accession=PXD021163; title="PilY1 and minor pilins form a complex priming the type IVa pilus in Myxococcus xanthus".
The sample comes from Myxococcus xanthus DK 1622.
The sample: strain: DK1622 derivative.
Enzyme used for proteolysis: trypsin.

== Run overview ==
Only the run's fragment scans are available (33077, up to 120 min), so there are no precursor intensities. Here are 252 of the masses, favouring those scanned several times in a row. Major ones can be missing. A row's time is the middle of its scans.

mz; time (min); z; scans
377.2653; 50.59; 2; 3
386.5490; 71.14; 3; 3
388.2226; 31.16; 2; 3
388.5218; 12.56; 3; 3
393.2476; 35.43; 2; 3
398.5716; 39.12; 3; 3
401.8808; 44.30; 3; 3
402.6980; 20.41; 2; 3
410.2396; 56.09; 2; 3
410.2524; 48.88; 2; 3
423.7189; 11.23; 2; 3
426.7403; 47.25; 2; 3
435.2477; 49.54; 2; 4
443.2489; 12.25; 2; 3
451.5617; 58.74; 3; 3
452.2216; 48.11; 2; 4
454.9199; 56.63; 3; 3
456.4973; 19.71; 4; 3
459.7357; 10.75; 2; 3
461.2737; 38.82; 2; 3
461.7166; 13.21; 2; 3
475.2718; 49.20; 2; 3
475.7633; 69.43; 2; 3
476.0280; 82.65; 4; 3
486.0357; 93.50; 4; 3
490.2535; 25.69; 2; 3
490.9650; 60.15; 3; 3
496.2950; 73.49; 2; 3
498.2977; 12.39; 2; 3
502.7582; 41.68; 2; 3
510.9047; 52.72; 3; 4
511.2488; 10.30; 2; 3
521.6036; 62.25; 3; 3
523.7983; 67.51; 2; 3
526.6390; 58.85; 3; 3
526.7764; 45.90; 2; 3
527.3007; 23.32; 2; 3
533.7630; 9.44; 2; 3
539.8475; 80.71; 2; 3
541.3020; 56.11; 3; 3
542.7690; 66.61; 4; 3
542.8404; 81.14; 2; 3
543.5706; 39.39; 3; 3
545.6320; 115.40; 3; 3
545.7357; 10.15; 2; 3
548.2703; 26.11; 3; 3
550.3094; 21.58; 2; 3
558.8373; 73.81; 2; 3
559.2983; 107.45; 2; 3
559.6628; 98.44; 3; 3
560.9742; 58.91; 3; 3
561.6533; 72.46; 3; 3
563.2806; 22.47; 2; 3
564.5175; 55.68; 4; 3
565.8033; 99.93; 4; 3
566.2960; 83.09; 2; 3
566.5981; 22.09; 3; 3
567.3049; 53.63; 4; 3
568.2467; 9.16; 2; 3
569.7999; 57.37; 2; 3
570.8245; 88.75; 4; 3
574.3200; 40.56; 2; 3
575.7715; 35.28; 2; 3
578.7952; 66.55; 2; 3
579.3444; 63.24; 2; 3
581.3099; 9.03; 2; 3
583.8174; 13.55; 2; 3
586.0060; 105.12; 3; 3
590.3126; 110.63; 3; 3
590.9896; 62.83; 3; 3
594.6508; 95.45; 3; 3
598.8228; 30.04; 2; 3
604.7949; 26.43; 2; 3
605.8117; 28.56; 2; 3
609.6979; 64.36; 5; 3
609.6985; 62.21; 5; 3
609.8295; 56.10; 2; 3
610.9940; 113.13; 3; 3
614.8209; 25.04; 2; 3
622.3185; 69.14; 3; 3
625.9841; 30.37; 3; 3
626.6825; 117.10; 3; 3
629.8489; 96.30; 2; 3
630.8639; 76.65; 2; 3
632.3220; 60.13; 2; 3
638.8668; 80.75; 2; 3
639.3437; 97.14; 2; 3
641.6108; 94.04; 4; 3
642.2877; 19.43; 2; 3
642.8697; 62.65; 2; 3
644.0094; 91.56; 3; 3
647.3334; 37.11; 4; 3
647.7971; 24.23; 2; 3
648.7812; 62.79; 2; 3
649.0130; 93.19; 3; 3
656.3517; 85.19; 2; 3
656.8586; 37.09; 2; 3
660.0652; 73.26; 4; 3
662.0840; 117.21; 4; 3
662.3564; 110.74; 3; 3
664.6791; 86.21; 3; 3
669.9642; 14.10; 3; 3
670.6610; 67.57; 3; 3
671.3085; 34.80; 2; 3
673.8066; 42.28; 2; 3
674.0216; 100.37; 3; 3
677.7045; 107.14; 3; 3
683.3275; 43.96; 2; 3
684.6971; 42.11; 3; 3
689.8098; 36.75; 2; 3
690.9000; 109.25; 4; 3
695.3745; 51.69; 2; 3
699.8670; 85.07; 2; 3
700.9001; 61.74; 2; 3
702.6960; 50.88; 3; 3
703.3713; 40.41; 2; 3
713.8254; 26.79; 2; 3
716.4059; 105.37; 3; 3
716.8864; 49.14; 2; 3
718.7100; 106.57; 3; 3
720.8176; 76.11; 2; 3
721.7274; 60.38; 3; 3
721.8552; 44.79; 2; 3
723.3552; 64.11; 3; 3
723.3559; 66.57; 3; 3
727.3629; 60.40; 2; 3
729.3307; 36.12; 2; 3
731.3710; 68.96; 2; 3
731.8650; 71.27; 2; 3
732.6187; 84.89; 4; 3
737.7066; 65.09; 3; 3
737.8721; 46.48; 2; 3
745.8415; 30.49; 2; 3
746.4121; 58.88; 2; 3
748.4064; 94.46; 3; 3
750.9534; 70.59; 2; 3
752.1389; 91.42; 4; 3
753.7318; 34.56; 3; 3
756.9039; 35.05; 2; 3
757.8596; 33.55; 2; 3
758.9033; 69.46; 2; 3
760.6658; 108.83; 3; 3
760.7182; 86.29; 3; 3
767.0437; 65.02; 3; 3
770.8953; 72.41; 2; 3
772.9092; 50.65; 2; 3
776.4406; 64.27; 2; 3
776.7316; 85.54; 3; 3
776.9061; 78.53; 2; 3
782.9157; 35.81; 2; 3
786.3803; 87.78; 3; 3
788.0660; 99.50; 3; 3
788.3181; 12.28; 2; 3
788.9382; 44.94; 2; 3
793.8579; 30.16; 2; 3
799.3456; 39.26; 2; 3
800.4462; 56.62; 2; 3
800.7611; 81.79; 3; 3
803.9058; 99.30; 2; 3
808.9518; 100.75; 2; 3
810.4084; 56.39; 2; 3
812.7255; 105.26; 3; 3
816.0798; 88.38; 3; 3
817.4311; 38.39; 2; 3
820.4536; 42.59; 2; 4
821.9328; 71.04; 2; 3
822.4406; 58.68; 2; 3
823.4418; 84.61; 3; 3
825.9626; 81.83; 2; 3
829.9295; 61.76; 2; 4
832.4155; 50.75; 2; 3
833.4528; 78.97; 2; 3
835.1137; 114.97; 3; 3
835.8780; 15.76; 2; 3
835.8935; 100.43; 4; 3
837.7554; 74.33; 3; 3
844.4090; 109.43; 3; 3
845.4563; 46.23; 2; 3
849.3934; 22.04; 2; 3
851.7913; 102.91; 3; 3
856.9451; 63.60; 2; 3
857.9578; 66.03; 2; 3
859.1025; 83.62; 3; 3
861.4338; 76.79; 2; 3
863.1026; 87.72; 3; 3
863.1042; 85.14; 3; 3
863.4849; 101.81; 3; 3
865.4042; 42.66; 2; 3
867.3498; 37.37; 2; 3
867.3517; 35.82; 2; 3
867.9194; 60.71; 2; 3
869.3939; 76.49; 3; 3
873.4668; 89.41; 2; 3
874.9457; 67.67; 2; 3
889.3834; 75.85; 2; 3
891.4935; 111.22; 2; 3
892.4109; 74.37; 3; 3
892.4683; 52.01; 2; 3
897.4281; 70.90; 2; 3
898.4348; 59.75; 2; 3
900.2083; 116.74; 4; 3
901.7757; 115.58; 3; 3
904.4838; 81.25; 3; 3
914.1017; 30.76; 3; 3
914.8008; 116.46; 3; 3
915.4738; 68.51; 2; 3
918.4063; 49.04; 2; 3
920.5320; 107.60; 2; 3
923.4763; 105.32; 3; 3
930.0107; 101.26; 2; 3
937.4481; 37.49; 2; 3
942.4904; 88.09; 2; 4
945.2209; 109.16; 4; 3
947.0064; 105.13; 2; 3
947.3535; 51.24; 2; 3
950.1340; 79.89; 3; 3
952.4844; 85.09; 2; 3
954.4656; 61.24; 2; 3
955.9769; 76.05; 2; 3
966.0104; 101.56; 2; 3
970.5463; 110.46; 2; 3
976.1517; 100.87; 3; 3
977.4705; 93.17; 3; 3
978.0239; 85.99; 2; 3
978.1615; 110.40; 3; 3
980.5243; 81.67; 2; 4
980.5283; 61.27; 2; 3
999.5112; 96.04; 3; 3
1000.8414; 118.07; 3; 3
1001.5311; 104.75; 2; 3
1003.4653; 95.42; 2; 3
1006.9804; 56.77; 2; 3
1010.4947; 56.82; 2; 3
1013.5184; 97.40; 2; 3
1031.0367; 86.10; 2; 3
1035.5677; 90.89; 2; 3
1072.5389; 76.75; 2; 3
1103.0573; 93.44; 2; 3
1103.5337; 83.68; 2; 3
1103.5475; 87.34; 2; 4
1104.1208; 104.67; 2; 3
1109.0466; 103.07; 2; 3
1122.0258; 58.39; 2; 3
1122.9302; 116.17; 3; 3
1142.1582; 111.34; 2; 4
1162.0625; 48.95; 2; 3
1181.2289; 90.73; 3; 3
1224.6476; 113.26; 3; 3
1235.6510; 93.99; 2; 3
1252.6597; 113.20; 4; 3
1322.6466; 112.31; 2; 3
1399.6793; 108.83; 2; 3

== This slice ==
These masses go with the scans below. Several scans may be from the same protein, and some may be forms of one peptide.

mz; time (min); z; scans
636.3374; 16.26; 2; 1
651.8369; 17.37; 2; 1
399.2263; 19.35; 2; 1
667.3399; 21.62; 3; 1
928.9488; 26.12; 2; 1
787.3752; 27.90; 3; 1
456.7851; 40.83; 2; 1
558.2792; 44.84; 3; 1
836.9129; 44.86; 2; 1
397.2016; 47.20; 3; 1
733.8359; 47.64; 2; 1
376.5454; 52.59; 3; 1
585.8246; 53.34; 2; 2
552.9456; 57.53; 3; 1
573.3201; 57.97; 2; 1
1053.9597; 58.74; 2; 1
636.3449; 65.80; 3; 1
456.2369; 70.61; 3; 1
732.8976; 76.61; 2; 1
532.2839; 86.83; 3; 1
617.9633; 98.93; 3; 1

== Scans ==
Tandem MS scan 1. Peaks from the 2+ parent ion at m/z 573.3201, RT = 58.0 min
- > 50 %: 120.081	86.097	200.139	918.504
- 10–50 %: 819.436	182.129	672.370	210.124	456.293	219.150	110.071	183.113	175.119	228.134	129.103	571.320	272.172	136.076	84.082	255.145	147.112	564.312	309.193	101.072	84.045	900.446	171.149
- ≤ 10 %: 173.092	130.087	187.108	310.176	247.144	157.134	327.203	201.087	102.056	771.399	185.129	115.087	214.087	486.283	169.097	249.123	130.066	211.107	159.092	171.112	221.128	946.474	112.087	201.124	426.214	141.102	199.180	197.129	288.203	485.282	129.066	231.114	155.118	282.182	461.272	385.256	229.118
Top hit: QVVFTDALPR
Confidence: 0.99
Could also be: none
Source protein: Long-chain fatty acid--CoA ligase (MXAN_7148, Q1CWG2)
Labelled peaks:
m/z 84.05: imm Q-17
m/z 86.10: imm L/I
m/z 101.07: a1
m/z 112.09: imm R-17
m/z 120.08: imm F
m/z 157.13: int. AL-28
m/z 175.12: y1
m/z 185.13: int. AL
m/z 200.14: a2
m/z 210.12: b2-18
m/z 211.11: b2-17
m/z 219.15: int. VF-28
m/z 221.13: int. FT-28
m/z 228.13: b2
m/z 231.11: int. FT-18
m/z 247.14: int. VF
m/z 249.12: int. FT
m/z 255.15: y2-17
m/z 272.17: y2
m/z 282.18: int. ALP
m/z 309.19: b3-18
m/z 310.18: b3-17
m/z 327.20: b3
m/z 385.26: y3
m/z 456.29: y4
m/z 564.31: parent-18^2
m/z 571.32: y5
m/z 672.37: y6
m/z 819.44: y7
m/z 918.50: y8

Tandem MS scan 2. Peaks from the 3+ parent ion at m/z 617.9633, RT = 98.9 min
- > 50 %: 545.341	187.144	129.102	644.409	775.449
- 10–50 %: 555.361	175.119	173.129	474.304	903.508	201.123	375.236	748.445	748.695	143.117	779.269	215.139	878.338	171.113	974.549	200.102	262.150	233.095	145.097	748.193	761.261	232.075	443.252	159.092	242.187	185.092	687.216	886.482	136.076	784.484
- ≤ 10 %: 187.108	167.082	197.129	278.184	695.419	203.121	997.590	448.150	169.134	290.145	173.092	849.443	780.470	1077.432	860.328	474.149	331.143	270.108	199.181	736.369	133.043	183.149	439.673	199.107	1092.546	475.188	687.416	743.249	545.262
Top hit: EMAC[+57.0215]ATDVAQMVAVLSR
Confidence: 0.99
Could also be: none
Source protein: M18 family aminopeptidase (MXAN_2382, Q1D9S1)
Labelled peaks:
m/z 133.04: imm C(cam)
m/z 143.12: int. VA-28
m/z 145.10: int. AT-28
m/z 171.11: int. VA
m/z 173.09: int. AT
m/z 173.13: int. LS-28
m/z 175.12: y1
m/z 200.10: int. AQ
m/z 201.12: int. LS
m/z 232.08: int. AC[+57.0215]
m/z 233.10: a2
m/z 262.15: y2
m/z 331.14: int. AQM
m/z 375.24: y3
m/z 443.25: y8-18^2
m/z 448.15: int. C[+57.0215]ATD
m/z 474.15: b4-18
m/z 474.30: y4
m/z 545.34: y5
m/z 644.41: y6
m/z 761.26: b7-18
m/z 775.45: y7
m/z 779.27: b7
m/z 860.33: b8-18
m/z 878.34: b8
m/z 886.48: y8-17
m/z 903.51: y8
m/z 974.55: y9
m/z 1077.43: b10

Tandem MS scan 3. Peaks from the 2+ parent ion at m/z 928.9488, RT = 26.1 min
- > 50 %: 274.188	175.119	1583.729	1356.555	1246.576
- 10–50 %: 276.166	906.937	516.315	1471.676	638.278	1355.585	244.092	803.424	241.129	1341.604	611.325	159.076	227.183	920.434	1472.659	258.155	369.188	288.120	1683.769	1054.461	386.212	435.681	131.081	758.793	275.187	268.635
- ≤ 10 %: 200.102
Top hit: TRQPQPC[+57.0215]GETGEIEVR
Confidence: 0.90
Could also be: none
Source protein: Long-chain fatty acid--CoA ligase (MXAN_7148, Q1CWG2)
Labelled peaks:
m/z 131.08: int. TG-28
m/z 159.08: int. TG
m/z 175.12: y1
m/z 241.13: b2-17
m/z 258.16: b2
m/z 274.19: y2
m/z 288.12: int. GET
m/z 369.19: b3-17
m/z 386.21: b3
m/z 516.32: y4
m/z 611.33: b5
m/z 803.42: y7
m/z 920.43: parent-17^2
m/z 1054.46: b9
m/z 1246.58: y11
m/z 1341.60: b12
m/z 1471.68: y13
m/z 1583.73: b14

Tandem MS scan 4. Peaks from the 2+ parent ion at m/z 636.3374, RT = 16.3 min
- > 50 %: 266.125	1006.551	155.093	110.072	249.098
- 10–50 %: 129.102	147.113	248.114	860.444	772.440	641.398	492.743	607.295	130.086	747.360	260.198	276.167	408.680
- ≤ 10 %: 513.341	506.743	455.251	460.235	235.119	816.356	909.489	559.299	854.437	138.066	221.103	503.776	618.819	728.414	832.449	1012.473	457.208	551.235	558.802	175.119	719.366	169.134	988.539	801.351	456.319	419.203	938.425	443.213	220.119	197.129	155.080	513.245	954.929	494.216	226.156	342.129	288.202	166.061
Top hit: HQPHMGAGPVIK
Confidence: 0.99
Could also be: none
Source protein: M18 family aminopeptidase (MXAN_2382, Q1D9S1)
Labelled peaks:
m/z 110.07: imm H
m/z 129.10: y1-18
m/z 130.09: y1-17
m/z 147.11: y1
m/z 155.08: int. GP
m/z 169.13: int. PV-28
m/z 197.13: int. PV
m/z 235.12: int. PH
m/z 248.11: b2-18
m/z 249.10: b2-17
m/z 260.20: y2
m/z 266.13: b2
m/z 408.68: b8^2
m/z 455.25: y9^2
m/z 456.32: y4
m/z 457.21: b9^2
m/z 494.22: int. QPHM
m/z 503.78: y10^2
m/z 506.74: b10^2
m/z 513.34: y5
m/z 559.30: y11-17^2
m/z 641.40: y7
m/z 772.44: y8
m/z 816.36: b8
m/z 909.49: y9
m/z 1006.55: y10
m/z 1012.47: b10

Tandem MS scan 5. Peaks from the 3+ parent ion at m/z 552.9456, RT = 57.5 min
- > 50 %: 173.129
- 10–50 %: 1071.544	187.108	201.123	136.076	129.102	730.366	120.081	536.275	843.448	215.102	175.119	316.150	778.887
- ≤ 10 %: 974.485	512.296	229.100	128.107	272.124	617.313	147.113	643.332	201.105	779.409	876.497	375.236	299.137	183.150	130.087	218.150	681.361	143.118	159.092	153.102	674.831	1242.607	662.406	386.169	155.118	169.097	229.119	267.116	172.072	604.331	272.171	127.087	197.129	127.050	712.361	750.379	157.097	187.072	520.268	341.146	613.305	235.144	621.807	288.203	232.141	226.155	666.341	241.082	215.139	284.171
Top hit: TVDVGNPMLSMHSIR
Confidence: 0.99
Could also be: none
Source protein: M18 family aminopeptidase (MXAN_2382, Q1D9S1)
Labelled peaks:
m/z 129.10: int. VG-28
m/z 157.10: int. VG
m/z 172.07: int. GN
m/z 173.13: a2
m/z 175.12: y1
m/z 187.11: int. VD-28
m/z 201.11: int. PM-28
m/z 201.12: b2
m/z 215.10: int. VD
m/z 229.10: int. PM
m/z 272.12: int. DVG
m/z 288.20: y2
m/z 316.15: b3
m/z 375.24: y3
m/z 386.17: int. DVGN
m/z 512.30: y4
m/z 536.28: y9^2
m/z 621.81: y11^2
m/z 643.33: y5
m/z 712.36: y6-18
m/z 730.37: y6
m/z 843.45: y7
m/z 974.49: y8
m/z 1071.54: y9
m/z 1242.61: y11

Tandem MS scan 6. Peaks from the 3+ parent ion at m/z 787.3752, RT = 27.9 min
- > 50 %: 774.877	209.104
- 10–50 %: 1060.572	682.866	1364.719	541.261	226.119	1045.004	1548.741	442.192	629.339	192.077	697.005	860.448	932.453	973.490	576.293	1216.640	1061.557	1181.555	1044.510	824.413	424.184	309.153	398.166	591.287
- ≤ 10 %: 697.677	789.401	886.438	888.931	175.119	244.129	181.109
Top hit: AAEPGASEVPAAGAHASGAEGPAASAR
Confidence: 0.90
Could also be: none
Source protein: non-specific serine/threonine protein kinase (pkn11, Q1D8A1)
Labelled peaks:
m/z 175.12: y1
m/z 226.12: int. PGA
m/z 244.13: a3
m/z 442.19: int. PGASE
m/z 541.26: int. PGASEV
m/z 591.29: y13^2
m/z 629.34: y7
m/z 697.01: y24^3
m/z 774.88: y18^2
m/z 824.41: y19^2
m/z 886.44: y10
m/z 888.93: y20^2
m/z 932.45: y21^2
m/z 1044.51: y12
m/z 1045.00: y24^2
m/z 1181.56: y13
m/z 1548.74: y18

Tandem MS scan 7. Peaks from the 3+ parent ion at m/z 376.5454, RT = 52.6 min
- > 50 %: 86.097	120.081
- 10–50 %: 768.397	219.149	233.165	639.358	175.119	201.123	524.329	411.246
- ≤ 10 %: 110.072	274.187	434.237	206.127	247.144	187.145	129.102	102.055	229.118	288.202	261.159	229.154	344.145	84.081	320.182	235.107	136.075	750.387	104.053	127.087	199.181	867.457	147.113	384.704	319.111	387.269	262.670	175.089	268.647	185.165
Top hit: LFVEDLHVR
Confidence: 0.99
Could also be: none
Source protein: ABC transporter, ATP-binding protein (MXAN_0995, Q1DDL7)
Labelled peaks:
m/z 86.10: imm L/I
m/z 102.06: imm E
m/z 110.07: imm H
m/z 120.08: imm F
m/z 175.12: y1
m/z 201.12: int. VE-28
m/z 206.13: y3^2
m/z 219.15: int. FV-28
m/z 229.12: int. VE
m/z 233.17: a2
m/z 247.14: int. FV
m/z 261.16: b2
m/z 262.67: y4^2
m/z 274.19: y2
m/z 320.18: y5^2
m/z 344.15: int. VED
m/z 384.70: y6^2
m/z 411.25: y3
m/z 434.24: y7^2
m/z 524.33: y4
m/z 639.36: y5
m/z 750.39: y6-18
m/z 768.40: y6

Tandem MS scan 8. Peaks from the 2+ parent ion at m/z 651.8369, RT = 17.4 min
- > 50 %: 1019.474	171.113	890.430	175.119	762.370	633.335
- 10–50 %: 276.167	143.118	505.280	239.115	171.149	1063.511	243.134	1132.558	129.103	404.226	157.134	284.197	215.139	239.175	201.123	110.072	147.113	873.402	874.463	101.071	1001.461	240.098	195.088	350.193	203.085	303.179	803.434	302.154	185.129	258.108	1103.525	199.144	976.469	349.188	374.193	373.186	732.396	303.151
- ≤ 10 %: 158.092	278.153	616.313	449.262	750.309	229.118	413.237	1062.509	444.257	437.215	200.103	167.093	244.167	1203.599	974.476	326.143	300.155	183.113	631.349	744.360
Top hit: VAIEQEQTTGAR
Confidence: 0.99
Could also be: none
Source protein: Immunity MXAN-0049 protein domain-containing protein (MXAN_1254, Q1DCW2)
Labelled peaks:
m/z 101.07: imm Q
m/z 143.12: a2
m/z 157.13: int. AI-28
m/z 158.09: y1-17
m/z 171.11: b2
m/z 175.12: y1
m/z 185.13: int. AI
m/z 215.14: int. IE-28
m/z 240.10: int. EQ-18
m/z 243.13: int. IE
m/z 258.11: int. EQ
m/z 284.20: b3
m/z 303.18: y3
m/z 404.23: y4
m/z 413.24: b4
m/z 616.31: y6-17
m/z 633.34: y6
m/z 744.36: y7-18
m/z 762.37: y7
m/z 873.40: y8-17
m/z 890.43: y8
m/z 1001.46: y9-18
m/z 1019.47: y9
m/z 1132.56: y10
m/z 1203.60: y11

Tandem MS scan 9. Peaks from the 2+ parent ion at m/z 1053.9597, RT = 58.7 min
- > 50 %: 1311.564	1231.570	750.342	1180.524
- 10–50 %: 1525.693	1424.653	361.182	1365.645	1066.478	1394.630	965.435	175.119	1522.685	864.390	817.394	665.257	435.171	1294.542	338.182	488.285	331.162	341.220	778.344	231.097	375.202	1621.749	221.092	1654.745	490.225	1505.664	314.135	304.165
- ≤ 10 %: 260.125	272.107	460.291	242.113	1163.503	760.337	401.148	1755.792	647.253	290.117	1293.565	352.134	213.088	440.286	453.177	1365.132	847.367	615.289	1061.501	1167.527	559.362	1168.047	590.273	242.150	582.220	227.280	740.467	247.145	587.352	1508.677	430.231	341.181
Top hit: YGMTETIMNTTNPYEGER
Confidence: 0.99
Could also be: none
Source protein: Long-chain fatty acid--CoA ligase (MXAN_7148, Q1CWG2)
Labelled peaks:
m/z 175.12: y1
m/z 213.09: int. TE-18
m/z 221.09: b2
m/z 231.10: int. TE
m/z 272.11: int. GMT-18
m/z 290.12: int. GMT
m/z 304.17: y2
m/z 352.13: b3
m/z 361.18: y3
m/z 435.17: b4-18
m/z 453.18: b4
m/z 490.23: y4
m/z 582.22: b5
m/z 665.26: b6-18
m/z 750.34: y6
m/z 778.34: b7-18
m/z 847.37: y7-17
m/z 864.39: y7
m/z 965.44: y8
m/z 1066.48: y9
m/z 1163.50: y10-17
m/z 1180.52: y10
m/z 1293.57: y11-18
m/z 1294.54: y11-17
m/z 1311.56: y11
m/z 1424.65: y12
m/z 1508.68: y13-17
m/z 1525.69: y13
m/z 1654.75: y14
m/z 1755.79: y15

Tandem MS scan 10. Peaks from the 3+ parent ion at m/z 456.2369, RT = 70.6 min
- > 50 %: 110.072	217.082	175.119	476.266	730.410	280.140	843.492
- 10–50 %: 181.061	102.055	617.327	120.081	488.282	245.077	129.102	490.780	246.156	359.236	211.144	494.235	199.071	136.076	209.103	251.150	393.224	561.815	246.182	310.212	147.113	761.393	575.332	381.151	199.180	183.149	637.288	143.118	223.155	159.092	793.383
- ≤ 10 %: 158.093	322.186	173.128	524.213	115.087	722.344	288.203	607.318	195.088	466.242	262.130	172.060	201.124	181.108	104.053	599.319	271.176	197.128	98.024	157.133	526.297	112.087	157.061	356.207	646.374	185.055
Top hit: DEAAHLLEEIAR
Confidence: 0.99
Could also be: none
Source protein: ATPase, AAA family (MXAN_3361, Q1D715)
Labelled peaks:
m/z 102.06: imm E
m/z 110.07: imm H
m/z 112.09: imm R-17
m/z 158.09: y1-17
m/z 175.12: y1
m/z 181.11: int. AH-28
m/z 209.10: int. AH
m/z 217.08: a2
m/z 223.16: int. HL-28
m/z 245.08: b2
m/z 246.16: y2
m/z 251.15: int. HL
m/z 280.14: int. AAH
m/z 322.19: int. AHL
m/z 359.24: y3
m/z 393.22: int. AAHL
m/z 488.28: y4
m/z 490.78: y8^2
m/z 524.21: b5
m/z 526.30: y9^2
m/z 561.82: y10^2
m/z 599.32: y5-18
m/z 617.33: y5
m/z 637.29: b6
m/z 730.41: y6
m/z 843.49: y7
Likely interfering peptide: GHADLIDAVGMLR, charge 3, m/z 456.57; its peaks: b2 195.09, y2 288.20, b4 381.15, y4 476.27, b5 494.24, y5 575.33, b6 607.32, y6 646.37, b7 722.34, y7 761.39, b8 793.38

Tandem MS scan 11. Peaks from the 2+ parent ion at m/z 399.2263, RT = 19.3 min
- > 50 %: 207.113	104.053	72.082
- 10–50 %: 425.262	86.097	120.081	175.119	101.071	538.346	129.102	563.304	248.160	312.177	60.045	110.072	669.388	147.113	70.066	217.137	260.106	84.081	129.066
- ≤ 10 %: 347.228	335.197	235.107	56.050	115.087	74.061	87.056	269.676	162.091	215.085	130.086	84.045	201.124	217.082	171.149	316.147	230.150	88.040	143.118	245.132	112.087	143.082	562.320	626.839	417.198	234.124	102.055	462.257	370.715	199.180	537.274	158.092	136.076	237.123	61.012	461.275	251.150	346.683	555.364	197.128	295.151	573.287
Top hit: GAMLLHR
Confidence: 0.99
Could also be: none
Source protein: Long-chain fatty acid--CoA ligase (MXAN_7148, Q1CWG2)
Labelled peaks:
m/z 86.10: imm L/I
m/z 101.07: a2
m/z 104.05: imm M
m/z 110.07: imm H
m/z 112.09: imm R-17
m/z 129.07: b2
m/z 158.09: y1-17
m/z 175.12: y1
m/z 217.14: int. ML-28
m/z 245.13: int. ML
m/z 251.15: int. LH
m/z 260.11: b3
m/z 269.68: y4^2
m/z 295.15: y2-17
m/z 312.18: y2
m/z 335.20: y5^2
m/z 370.72: y6^2
m/z 425.26: y3
m/z 538.35: y4
m/z 669.39: y5

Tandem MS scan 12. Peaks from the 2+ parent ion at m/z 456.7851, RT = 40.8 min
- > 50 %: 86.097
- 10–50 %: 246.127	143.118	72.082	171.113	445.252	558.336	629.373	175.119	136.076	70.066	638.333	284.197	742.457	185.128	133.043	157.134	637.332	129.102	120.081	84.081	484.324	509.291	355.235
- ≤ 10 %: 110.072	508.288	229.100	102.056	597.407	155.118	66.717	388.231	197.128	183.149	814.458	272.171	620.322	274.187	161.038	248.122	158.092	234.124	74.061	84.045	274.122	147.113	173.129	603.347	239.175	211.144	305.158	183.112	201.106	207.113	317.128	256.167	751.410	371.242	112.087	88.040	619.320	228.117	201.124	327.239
Top hit: AVLALGAAAR
Confidence: 0.99
Could also be: none
Source protein: ATPase, AAA family (MXAN_3361, Q1D715)
Labelled peaks:
m/z 72.08: imm V
m/z 86.10: imm L/I
m/z 112.09: imm R-17
m/z 143.12: a2
m/z 157.13: int. LA-28
m/z 158.09: y1-17
m/z 171.11: b2
m/z 175.12: y1
m/z 185.13: int. LA
m/z 284.20: b3
m/z 327.24: a4
m/z 355.24: b4
m/z 388.23: y4
m/z 445.25: y5
m/z 558.34: y6
m/z 629.37: y7
m/z 742.46: y8

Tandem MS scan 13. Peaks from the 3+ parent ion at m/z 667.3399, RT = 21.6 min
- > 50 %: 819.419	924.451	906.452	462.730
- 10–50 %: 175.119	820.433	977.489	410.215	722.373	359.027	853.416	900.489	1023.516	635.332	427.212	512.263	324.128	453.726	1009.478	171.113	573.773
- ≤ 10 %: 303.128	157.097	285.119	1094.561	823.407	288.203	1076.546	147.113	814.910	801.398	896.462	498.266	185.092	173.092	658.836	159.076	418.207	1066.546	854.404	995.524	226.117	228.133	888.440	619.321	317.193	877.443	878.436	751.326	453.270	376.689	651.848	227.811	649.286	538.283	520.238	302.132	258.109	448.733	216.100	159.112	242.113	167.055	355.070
Top hit: TPSRPEGGAAVASPSGSSGSLK
Confidence: 0.90
Could also be: none
Source protein: non-specific serine/threonine protein kinase (pkn11, Q1D8A1)
Labelled peaks:
m/z 147.11: y1
m/z 157.10: int. PS-28
m/z 159.08: int. AS
m/z 171.11: a2
m/z 185.09: int. PS
m/z 242.11: int. PSG
m/z 410.22: y9^2
m/z 418.21: b9-18^2
m/z 427.21: b9^2
m/z 453.73: y10^2
m/z 462.73: b10^2
m/z 512.26: b11^2
m/z 635.33: y7
m/z 722.37: y8
m/z 801.40: y9-18
m/z 819.42: y9
m/z 853.42: b9
m/z 888.44: y10-18
m/z 896.46: a10
m/z 906.45: y10
m/z 924.45: b10
m/z 977.49: y11
m/z 995.52: a11
m/z 1023.52: b11
m/z 1076.55: y12
m/z 1094.56: b12

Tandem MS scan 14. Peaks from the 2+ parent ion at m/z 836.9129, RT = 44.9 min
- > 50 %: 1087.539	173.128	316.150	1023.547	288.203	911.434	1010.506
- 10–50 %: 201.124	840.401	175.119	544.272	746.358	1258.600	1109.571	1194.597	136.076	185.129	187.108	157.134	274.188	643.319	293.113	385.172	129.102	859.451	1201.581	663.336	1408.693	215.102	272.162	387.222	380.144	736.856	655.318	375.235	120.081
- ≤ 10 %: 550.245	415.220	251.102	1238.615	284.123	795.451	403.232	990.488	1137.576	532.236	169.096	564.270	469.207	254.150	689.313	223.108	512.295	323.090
Relative to scan 5, this peptide measures about 16.00 Da heavier. Recurring here: that scan's b2, b3, y1, y2, y3 and y4. Shifted by that mass, divided by the ion's charge: scan 5's y6 to 746.36, y7 to 859.45, y8 to 990.49, y9 to 1087.54, y9^2 to 544.27.
Top hit: TVDVGNPMLSM[+15.9949]HSIR
Confidence: 0.99
Could also be: none
Source protein: M18 family aminopeptidase (MXAN_2382, Q1D9S1)
Labelled peaks:
m/z 173.13: a2
m/z 175.12: y1
m/z 187.11: int. VD-28
m/z 201.12: b2
m/z 215.10: int. VD
m/z 288.20: y2
m/z 316.15: b3
m/z 375.24: y3
m/z 387.22: a4
m/z 415.22: b4
m/z 512.30: y4
m/z 544.27: y9^2
m/z 736.86: y13^2
m/z 746.36: y6
m/z 795.45: y7-64
m/z 859.45: y7
m/z 990.49: y8
m/z 1023.55: y9-64
m/z 1087.54: y9
m/z 1137.58: y10-64
m/z 1201.58: y10
m/z 1258.60: y11
m/z 1408.69: y13-64

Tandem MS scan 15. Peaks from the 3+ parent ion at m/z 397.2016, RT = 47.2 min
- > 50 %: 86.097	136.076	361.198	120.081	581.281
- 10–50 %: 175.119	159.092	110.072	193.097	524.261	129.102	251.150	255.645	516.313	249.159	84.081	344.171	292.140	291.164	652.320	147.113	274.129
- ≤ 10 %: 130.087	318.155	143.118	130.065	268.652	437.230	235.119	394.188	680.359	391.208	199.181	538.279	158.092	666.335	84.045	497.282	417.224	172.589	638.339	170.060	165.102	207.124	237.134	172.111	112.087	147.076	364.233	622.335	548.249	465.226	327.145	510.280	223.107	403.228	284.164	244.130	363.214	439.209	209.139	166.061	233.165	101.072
Top hit: GPHVFAGYWR
Confidence: 0.99
Could also be: none
Source protein: Long-chain fatty acid--CoA ligase (MXAN_7148, Q1CWG2)
Labelled peaks:
m/z 110.07: imm H
m/z 112.09: imm R-17
m/z 120.08: imm F
m/z 136.08: imm Y
m/z 158.09: y1-17
m/z 159.09: imm W
m/z 172.59: y2-17^2
m/z 175.12: y1
m/z 207.12: int. PH-28
m/z 209.14: int. HV-28
m/z 235.12: int. PH
m/z 237.13: int. HV
m/z 274.13: b3-18
m/z 292.14: b3
m/z 344.17: y2-17
m/z 361.20: y2
m/z 363.21: a4
m/z 391.21: b4
m/z 510.28: a5
m/z 524.26: y3
m/z 538.28: b5
m/z 581.28: y4
m/z 638.34: a7
m/z 652.32: y5
m/z 666.34: b7

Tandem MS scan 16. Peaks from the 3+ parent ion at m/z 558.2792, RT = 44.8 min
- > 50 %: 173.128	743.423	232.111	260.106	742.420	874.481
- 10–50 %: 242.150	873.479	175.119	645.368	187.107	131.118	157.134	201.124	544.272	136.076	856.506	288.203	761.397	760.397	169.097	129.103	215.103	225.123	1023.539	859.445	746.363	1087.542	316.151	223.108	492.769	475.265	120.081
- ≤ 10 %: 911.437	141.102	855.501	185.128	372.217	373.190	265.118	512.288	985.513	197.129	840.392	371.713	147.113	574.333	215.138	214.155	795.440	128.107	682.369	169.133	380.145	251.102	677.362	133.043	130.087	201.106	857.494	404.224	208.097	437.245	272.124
Same neutral mass as scan 14, at another charge and at about the same time. The peaks in common include that scan's b2, b3, y1, y2, y6, y7, y9 and y9^2.
Top hit: TVDVGNPMLSM[+15.9949]HSIR
Confidence: 0.99
Could also be: none
Source protein: M18 family aminopeptidase (MXAN_2382, Q1D9S1)
Labelled peaks:
m/z 173.13: a2
m/z 175.12: y1
m/z 201.12: b2
m/z 272.12: int. DVG
m/z 288.20: y2
m/z 316.15: b3
m/z 544.27: y9^2
m/z 746.36: y6
m/z 859.45: y7
m/z 1023.54: y9-64
m/z 1087.54: y9
Likely interfering peptide: C[+57.0215]VIPAAGLGTR, charge 2, m/z 557.81; its peaks: b2 260.11, b3 373.19, y6 574.33, y7 645.37, y8 742.42, y9 855.50

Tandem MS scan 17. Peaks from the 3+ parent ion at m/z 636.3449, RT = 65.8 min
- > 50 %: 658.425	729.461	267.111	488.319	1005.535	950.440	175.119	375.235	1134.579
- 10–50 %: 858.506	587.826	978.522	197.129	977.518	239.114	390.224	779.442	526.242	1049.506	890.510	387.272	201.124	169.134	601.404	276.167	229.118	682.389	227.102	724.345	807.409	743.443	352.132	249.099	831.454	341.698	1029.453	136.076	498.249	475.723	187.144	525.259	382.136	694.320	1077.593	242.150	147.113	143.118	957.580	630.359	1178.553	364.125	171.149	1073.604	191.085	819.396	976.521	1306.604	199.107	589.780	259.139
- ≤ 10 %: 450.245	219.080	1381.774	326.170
Top hit: MSLGHPTPEVEAGLLVTR
Confidence: 0.90
Could also be: none
Source protein: ATPase, AAA family (MXAN_3361, Q1D715)
Labelled peaks:
m/z 175.12: y1
m/z 191.09: a2
m/z 199.11: int. PT
m/z 201.12: int. SL
m/z 219.08: b2
m/z 227.10: int. PE
m/z 229.12: int. EV
m/z 242.15: int. AGL
m/z 259.14: y2-17
m/z 276.17: y2
m/z 326.17: int. PEV
m/z 375.24: y3
m/z 475.72: b9^2
m/z 488.32: y4
m/z 498.25: a5
m/z 525.26: b10^2
m/z 526.24: b5
m/z 589.78: b11^2
m/z 601.40: y5
m/z 658.43: y6
m/z 682.39: y13-18^2
m/z 724.35: b7
m/z 729.46: y7
m/z 858.51: y8
m/z 950.44: b9
m/z 957.58: y9
m/z 1049.51: b10
m/z 1178.55: b11
m/z 1306.60: b13
m/z 1381.77: y13

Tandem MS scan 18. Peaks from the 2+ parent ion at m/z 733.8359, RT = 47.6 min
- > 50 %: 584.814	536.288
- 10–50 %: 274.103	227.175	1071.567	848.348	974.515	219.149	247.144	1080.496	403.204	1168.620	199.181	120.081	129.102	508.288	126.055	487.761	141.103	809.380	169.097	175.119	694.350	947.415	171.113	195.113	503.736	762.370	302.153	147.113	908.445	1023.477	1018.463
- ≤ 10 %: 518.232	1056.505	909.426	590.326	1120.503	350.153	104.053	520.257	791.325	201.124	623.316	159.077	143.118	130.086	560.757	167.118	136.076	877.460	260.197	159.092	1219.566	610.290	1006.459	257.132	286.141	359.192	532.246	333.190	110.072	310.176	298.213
Top hit: TGDLGDVDADGYLR
Confidence: 0.90
Could also be: none
Source protein: Long-chain fatty acid--CoA ligase (MXAN_7148, Q1CWG2)
Labelled peaks:
m/z 136.08: imm Y
m/z 159.08: b2
m/z 175.12: y1
m/z 274.10: b3
m/z 508.29: y4
m/z 623.32: y5
m/z 694.35: y6
m/z 809.38: y7
m/z 908.45: y8
m/z 1023.48: y9
m/z 1080.50: y10
Likely interfering peptide: FVVGGPM[+15.9949]GDSGLTGR, charge 2, m/z 733.36; its peaks: b2 247.14, y3 333.19, y6 590.33, y8 762.37, y10 1006.46, y12 1120.50, y13 1219.57

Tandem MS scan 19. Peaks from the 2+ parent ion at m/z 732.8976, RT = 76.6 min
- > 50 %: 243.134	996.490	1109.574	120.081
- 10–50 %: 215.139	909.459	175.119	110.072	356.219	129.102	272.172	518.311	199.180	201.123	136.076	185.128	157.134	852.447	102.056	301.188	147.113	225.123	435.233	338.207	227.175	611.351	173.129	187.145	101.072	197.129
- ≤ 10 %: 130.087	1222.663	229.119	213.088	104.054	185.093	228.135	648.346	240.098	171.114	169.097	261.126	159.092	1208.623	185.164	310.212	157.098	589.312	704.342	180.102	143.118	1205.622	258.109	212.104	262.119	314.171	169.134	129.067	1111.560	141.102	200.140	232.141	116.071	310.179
Top hit: ELIISGGFNVYPR
Confidence: 0.99
Could also be: none
Source protein: Long-chain fatty acid--CoA ligase (MXAN_7148, Q1CWG2)
Labelled peaks:
m/z 102.06: a1
m/z 120.08: imm F
m/z 136.08: imm Y
m/z 173.13: int. IS-28
m/z 175.12: y1
m/z 199.18: int. LI-28
m/z 201.12: int. IS
m/z 215.14: a2
m/z 225.12: b2-18
m/z 227.18: int. LI
m/z 243.13: b2
m/z 262.12: int. FN
m/z 272.17: y2
m/z 338.21: b3-18
m/z 356.22: b3
m/z 435.23: y3
m/z 648.35: y5
m/z 909.46: y8
m/z 996.49: y9
m/z 1109.57: y10
m/z 1205.62: y11-17
m/z 1222.66: y11

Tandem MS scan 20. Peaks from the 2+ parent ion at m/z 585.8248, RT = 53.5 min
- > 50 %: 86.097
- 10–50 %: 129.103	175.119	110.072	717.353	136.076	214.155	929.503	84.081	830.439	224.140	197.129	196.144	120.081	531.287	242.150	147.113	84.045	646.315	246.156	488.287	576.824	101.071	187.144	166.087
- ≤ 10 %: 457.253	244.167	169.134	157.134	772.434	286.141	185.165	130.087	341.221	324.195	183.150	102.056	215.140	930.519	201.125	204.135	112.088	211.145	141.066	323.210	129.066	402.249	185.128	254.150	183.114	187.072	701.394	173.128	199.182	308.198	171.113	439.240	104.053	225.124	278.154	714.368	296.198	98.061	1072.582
Top hit: QLVLADELNR
Confidence: 0.99
Could also be: none
Source protein: ATPase, AAA family (MXAN_3361, Q1D715)
Labelled peaks:
m/z 84.05: imm E-18
m/z 86.10: imm L/I
m/z 101.07: a1
m/z 102.06: imm E
m/z 112.09: imm R-17
m/z 157.13: int. LA-28
m/z 175.12: y1
m/z 185.13: int. LA
m/z 187.07: int. AD
m/z 214.16: a2
m/z 224.14: b2-18
m/z 225.12: b2-17
m/z 242.15: b2
m/z 323.21: b3-18
m/z 324.20: b3-17
m/z 341.22: b3
m/z 402.25: y3
m/z 531.29: y4
m/z 576.82: parent-18^2
m/z 646.32: y5
m/z 717.35: y6
m/z 830.44: y7
m/z 929.50: y8

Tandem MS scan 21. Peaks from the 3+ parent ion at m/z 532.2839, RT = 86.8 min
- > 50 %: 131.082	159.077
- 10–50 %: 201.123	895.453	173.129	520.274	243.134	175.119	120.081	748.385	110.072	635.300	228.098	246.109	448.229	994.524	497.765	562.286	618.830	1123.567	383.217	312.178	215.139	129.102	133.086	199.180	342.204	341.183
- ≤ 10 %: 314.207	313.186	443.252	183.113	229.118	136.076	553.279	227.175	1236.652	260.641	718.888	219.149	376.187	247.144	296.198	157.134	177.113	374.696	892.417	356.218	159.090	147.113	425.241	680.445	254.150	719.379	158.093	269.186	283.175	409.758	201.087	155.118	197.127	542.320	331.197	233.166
Top hit: SASLLEVFLDHAHR
Confidence: 0.99
Could also be: none
Source protein: Long-chain fatty acid--CoA ligase (MXAN_7148, Q1CWG2)
Labelled peaks:
m/z 110.07: imm H
m/z 120.08: imm F
m/z 131.08: a2
m/z 158.09: y1-17
m/z 159.08: b2
m/z 173.13: int. SL-28
m/z 175.12: y1
m/z 183.11: int. SL-18
m/z 199.18: int. LL-28
m/z 201.12: int. SL
m/z 215.14: int. LE-28
m/z 219.15: int. VF-28
m/z 227.18: int. LL
m/z 228.10: b3-18
m/z 229.12: int. EV
m/z 243.13: int. LE
m/z 246.11: b3
m/z 247.14: int. VF
m/z 260.64: y4^2
m/z 296.20: int. SLL-18
m/z 312.18: y2
m/z 314.21: int. SLL
m/z 341.18: b4-18
m/z 342.20: int. LEV
m/z 356.22: int. LLE
m/z 374.70: y6^2
m/z 376.19: int. EVF
m/z 383.22: y3
m/z 443.25: int. SLLE
m/z 448.23: y7^2
m/z 497.77: y8^2
m/z 520.27: y4
m/z 553.28: y9-18^2
m/z 562.29: y9^2
m/z 618.83: y10^2
m/z 635.30: y5
m/z 718.89: y12^2
m/z 748.39: y6
m/z 895.45: y7
m/z 994.52: y8
m/z 1123.57: y9
m/z 1236.65: y10

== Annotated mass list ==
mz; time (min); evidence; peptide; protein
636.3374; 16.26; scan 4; HQPHMGAGPVIK; M18 family aminopeptidase (Q1D9S1)
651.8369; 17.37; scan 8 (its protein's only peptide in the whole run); VAIEQEQTTGAR; Immunity MXAN-0049 protein domain-containing protein (Q1DCW2) (rests on one peptide)
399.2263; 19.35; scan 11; GAMLLHR; Long-chain fatty acid--CoA ligase (Q1CWG2)
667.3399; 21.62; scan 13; TPSRPEGGAAVASPSGSSGSLK; pkn11
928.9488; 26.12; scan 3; TRQPQPC[+57.0215]GETGEIEVR; Long-chain fatty acid--CoA ligase (Q1CWG2)
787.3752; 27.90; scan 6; AAEPGASEVPAAGAHASGAEGPAASAR; pkn11
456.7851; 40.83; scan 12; AVLALGAAAR; ATPase, AAA family (Q1D715)
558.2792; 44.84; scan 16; TVDVGNPMLSM[+15.9949]HSIR; M18 family aminopeptidase (Q1D9S1)
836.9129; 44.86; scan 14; TVDVGNPMLSM[+15.9949]HSIR; M18 family aminopeptidase (Q1D9S1)
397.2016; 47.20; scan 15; GPHVFAGYWR; Long-chain fatty acid--CoA ligase (Q1CWG2)
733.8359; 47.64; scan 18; TGDLGDVDADGYLR; Long-chain fatty acid--CoA ligase (Q1CWG2)
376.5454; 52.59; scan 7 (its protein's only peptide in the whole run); LFVEDLHVR; ABC transporter, ATP-binding protein (Q1DDL7) (rests on one peptide)
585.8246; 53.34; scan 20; QLVLADELNR; ATPase, AAA family (Q1D715)
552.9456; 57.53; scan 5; TVDVGNPMLSMHSIR; M18 family aminopeptidase (Q1D9S1)
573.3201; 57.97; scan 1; QVVFTDALPR; Long-chain fatty acid--CoA ligase (Q1CWG2)
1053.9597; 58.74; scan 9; YGMTETIMNTTNPYEGER; Long-chain fatty acid--CoA ligase (Q1CWG2)
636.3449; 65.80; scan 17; MSLGHPTPEVEAGLLVTR; ATPase, AAA family (Q1D715)
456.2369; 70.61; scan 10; DEAAHLLEEIAR; ATPase, AAA family (Q1D715)
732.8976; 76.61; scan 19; ELIISGGFNVYPR; Long-chain fatty acid--CoA ligase (Q1CWG2)
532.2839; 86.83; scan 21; SASLLEVFLDHAHR; Long-chain fatty acid--CoA ligase (Q1CWG2)
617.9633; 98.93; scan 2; EMAC[+57.0215]ATDVAQMVAVLSR; M18 family aminopeptidase (Q1D9S1)

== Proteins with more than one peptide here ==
- Scans 1, 3, 9, 11, 15, 18, 19 and 21: 8 peptides of Long-chain fatty acid--CoA ligase (MXAN_7148, Q1CWG2). These scans cover residues 2-15, 183-189, 314-331, 352-377, 394-407, 414-426 and 489-498 of its 519 residues.
- Scans 2, 4, 5, 14 and 16: 3 peptides of M18 family aminopeptidase (MXAN_2382, Q1D9S1). These scans cover residues 349-360 and 415-446 of its 450 residues.
- Scans 6 and 13: 2 peptides of non-specific serine/threonine protein kinase (pkn11, Q1D8A1). These scans cover residues 466-487 and 516-542 of its 791 residues.
- Scans 10, 12, 17 and 20: 4 peptides of ATPase, AAA family (MXAN_3361, Q1D715). These scans cover residues 114-123, 183-200, 259-268 and 309-320 of its 326 residues.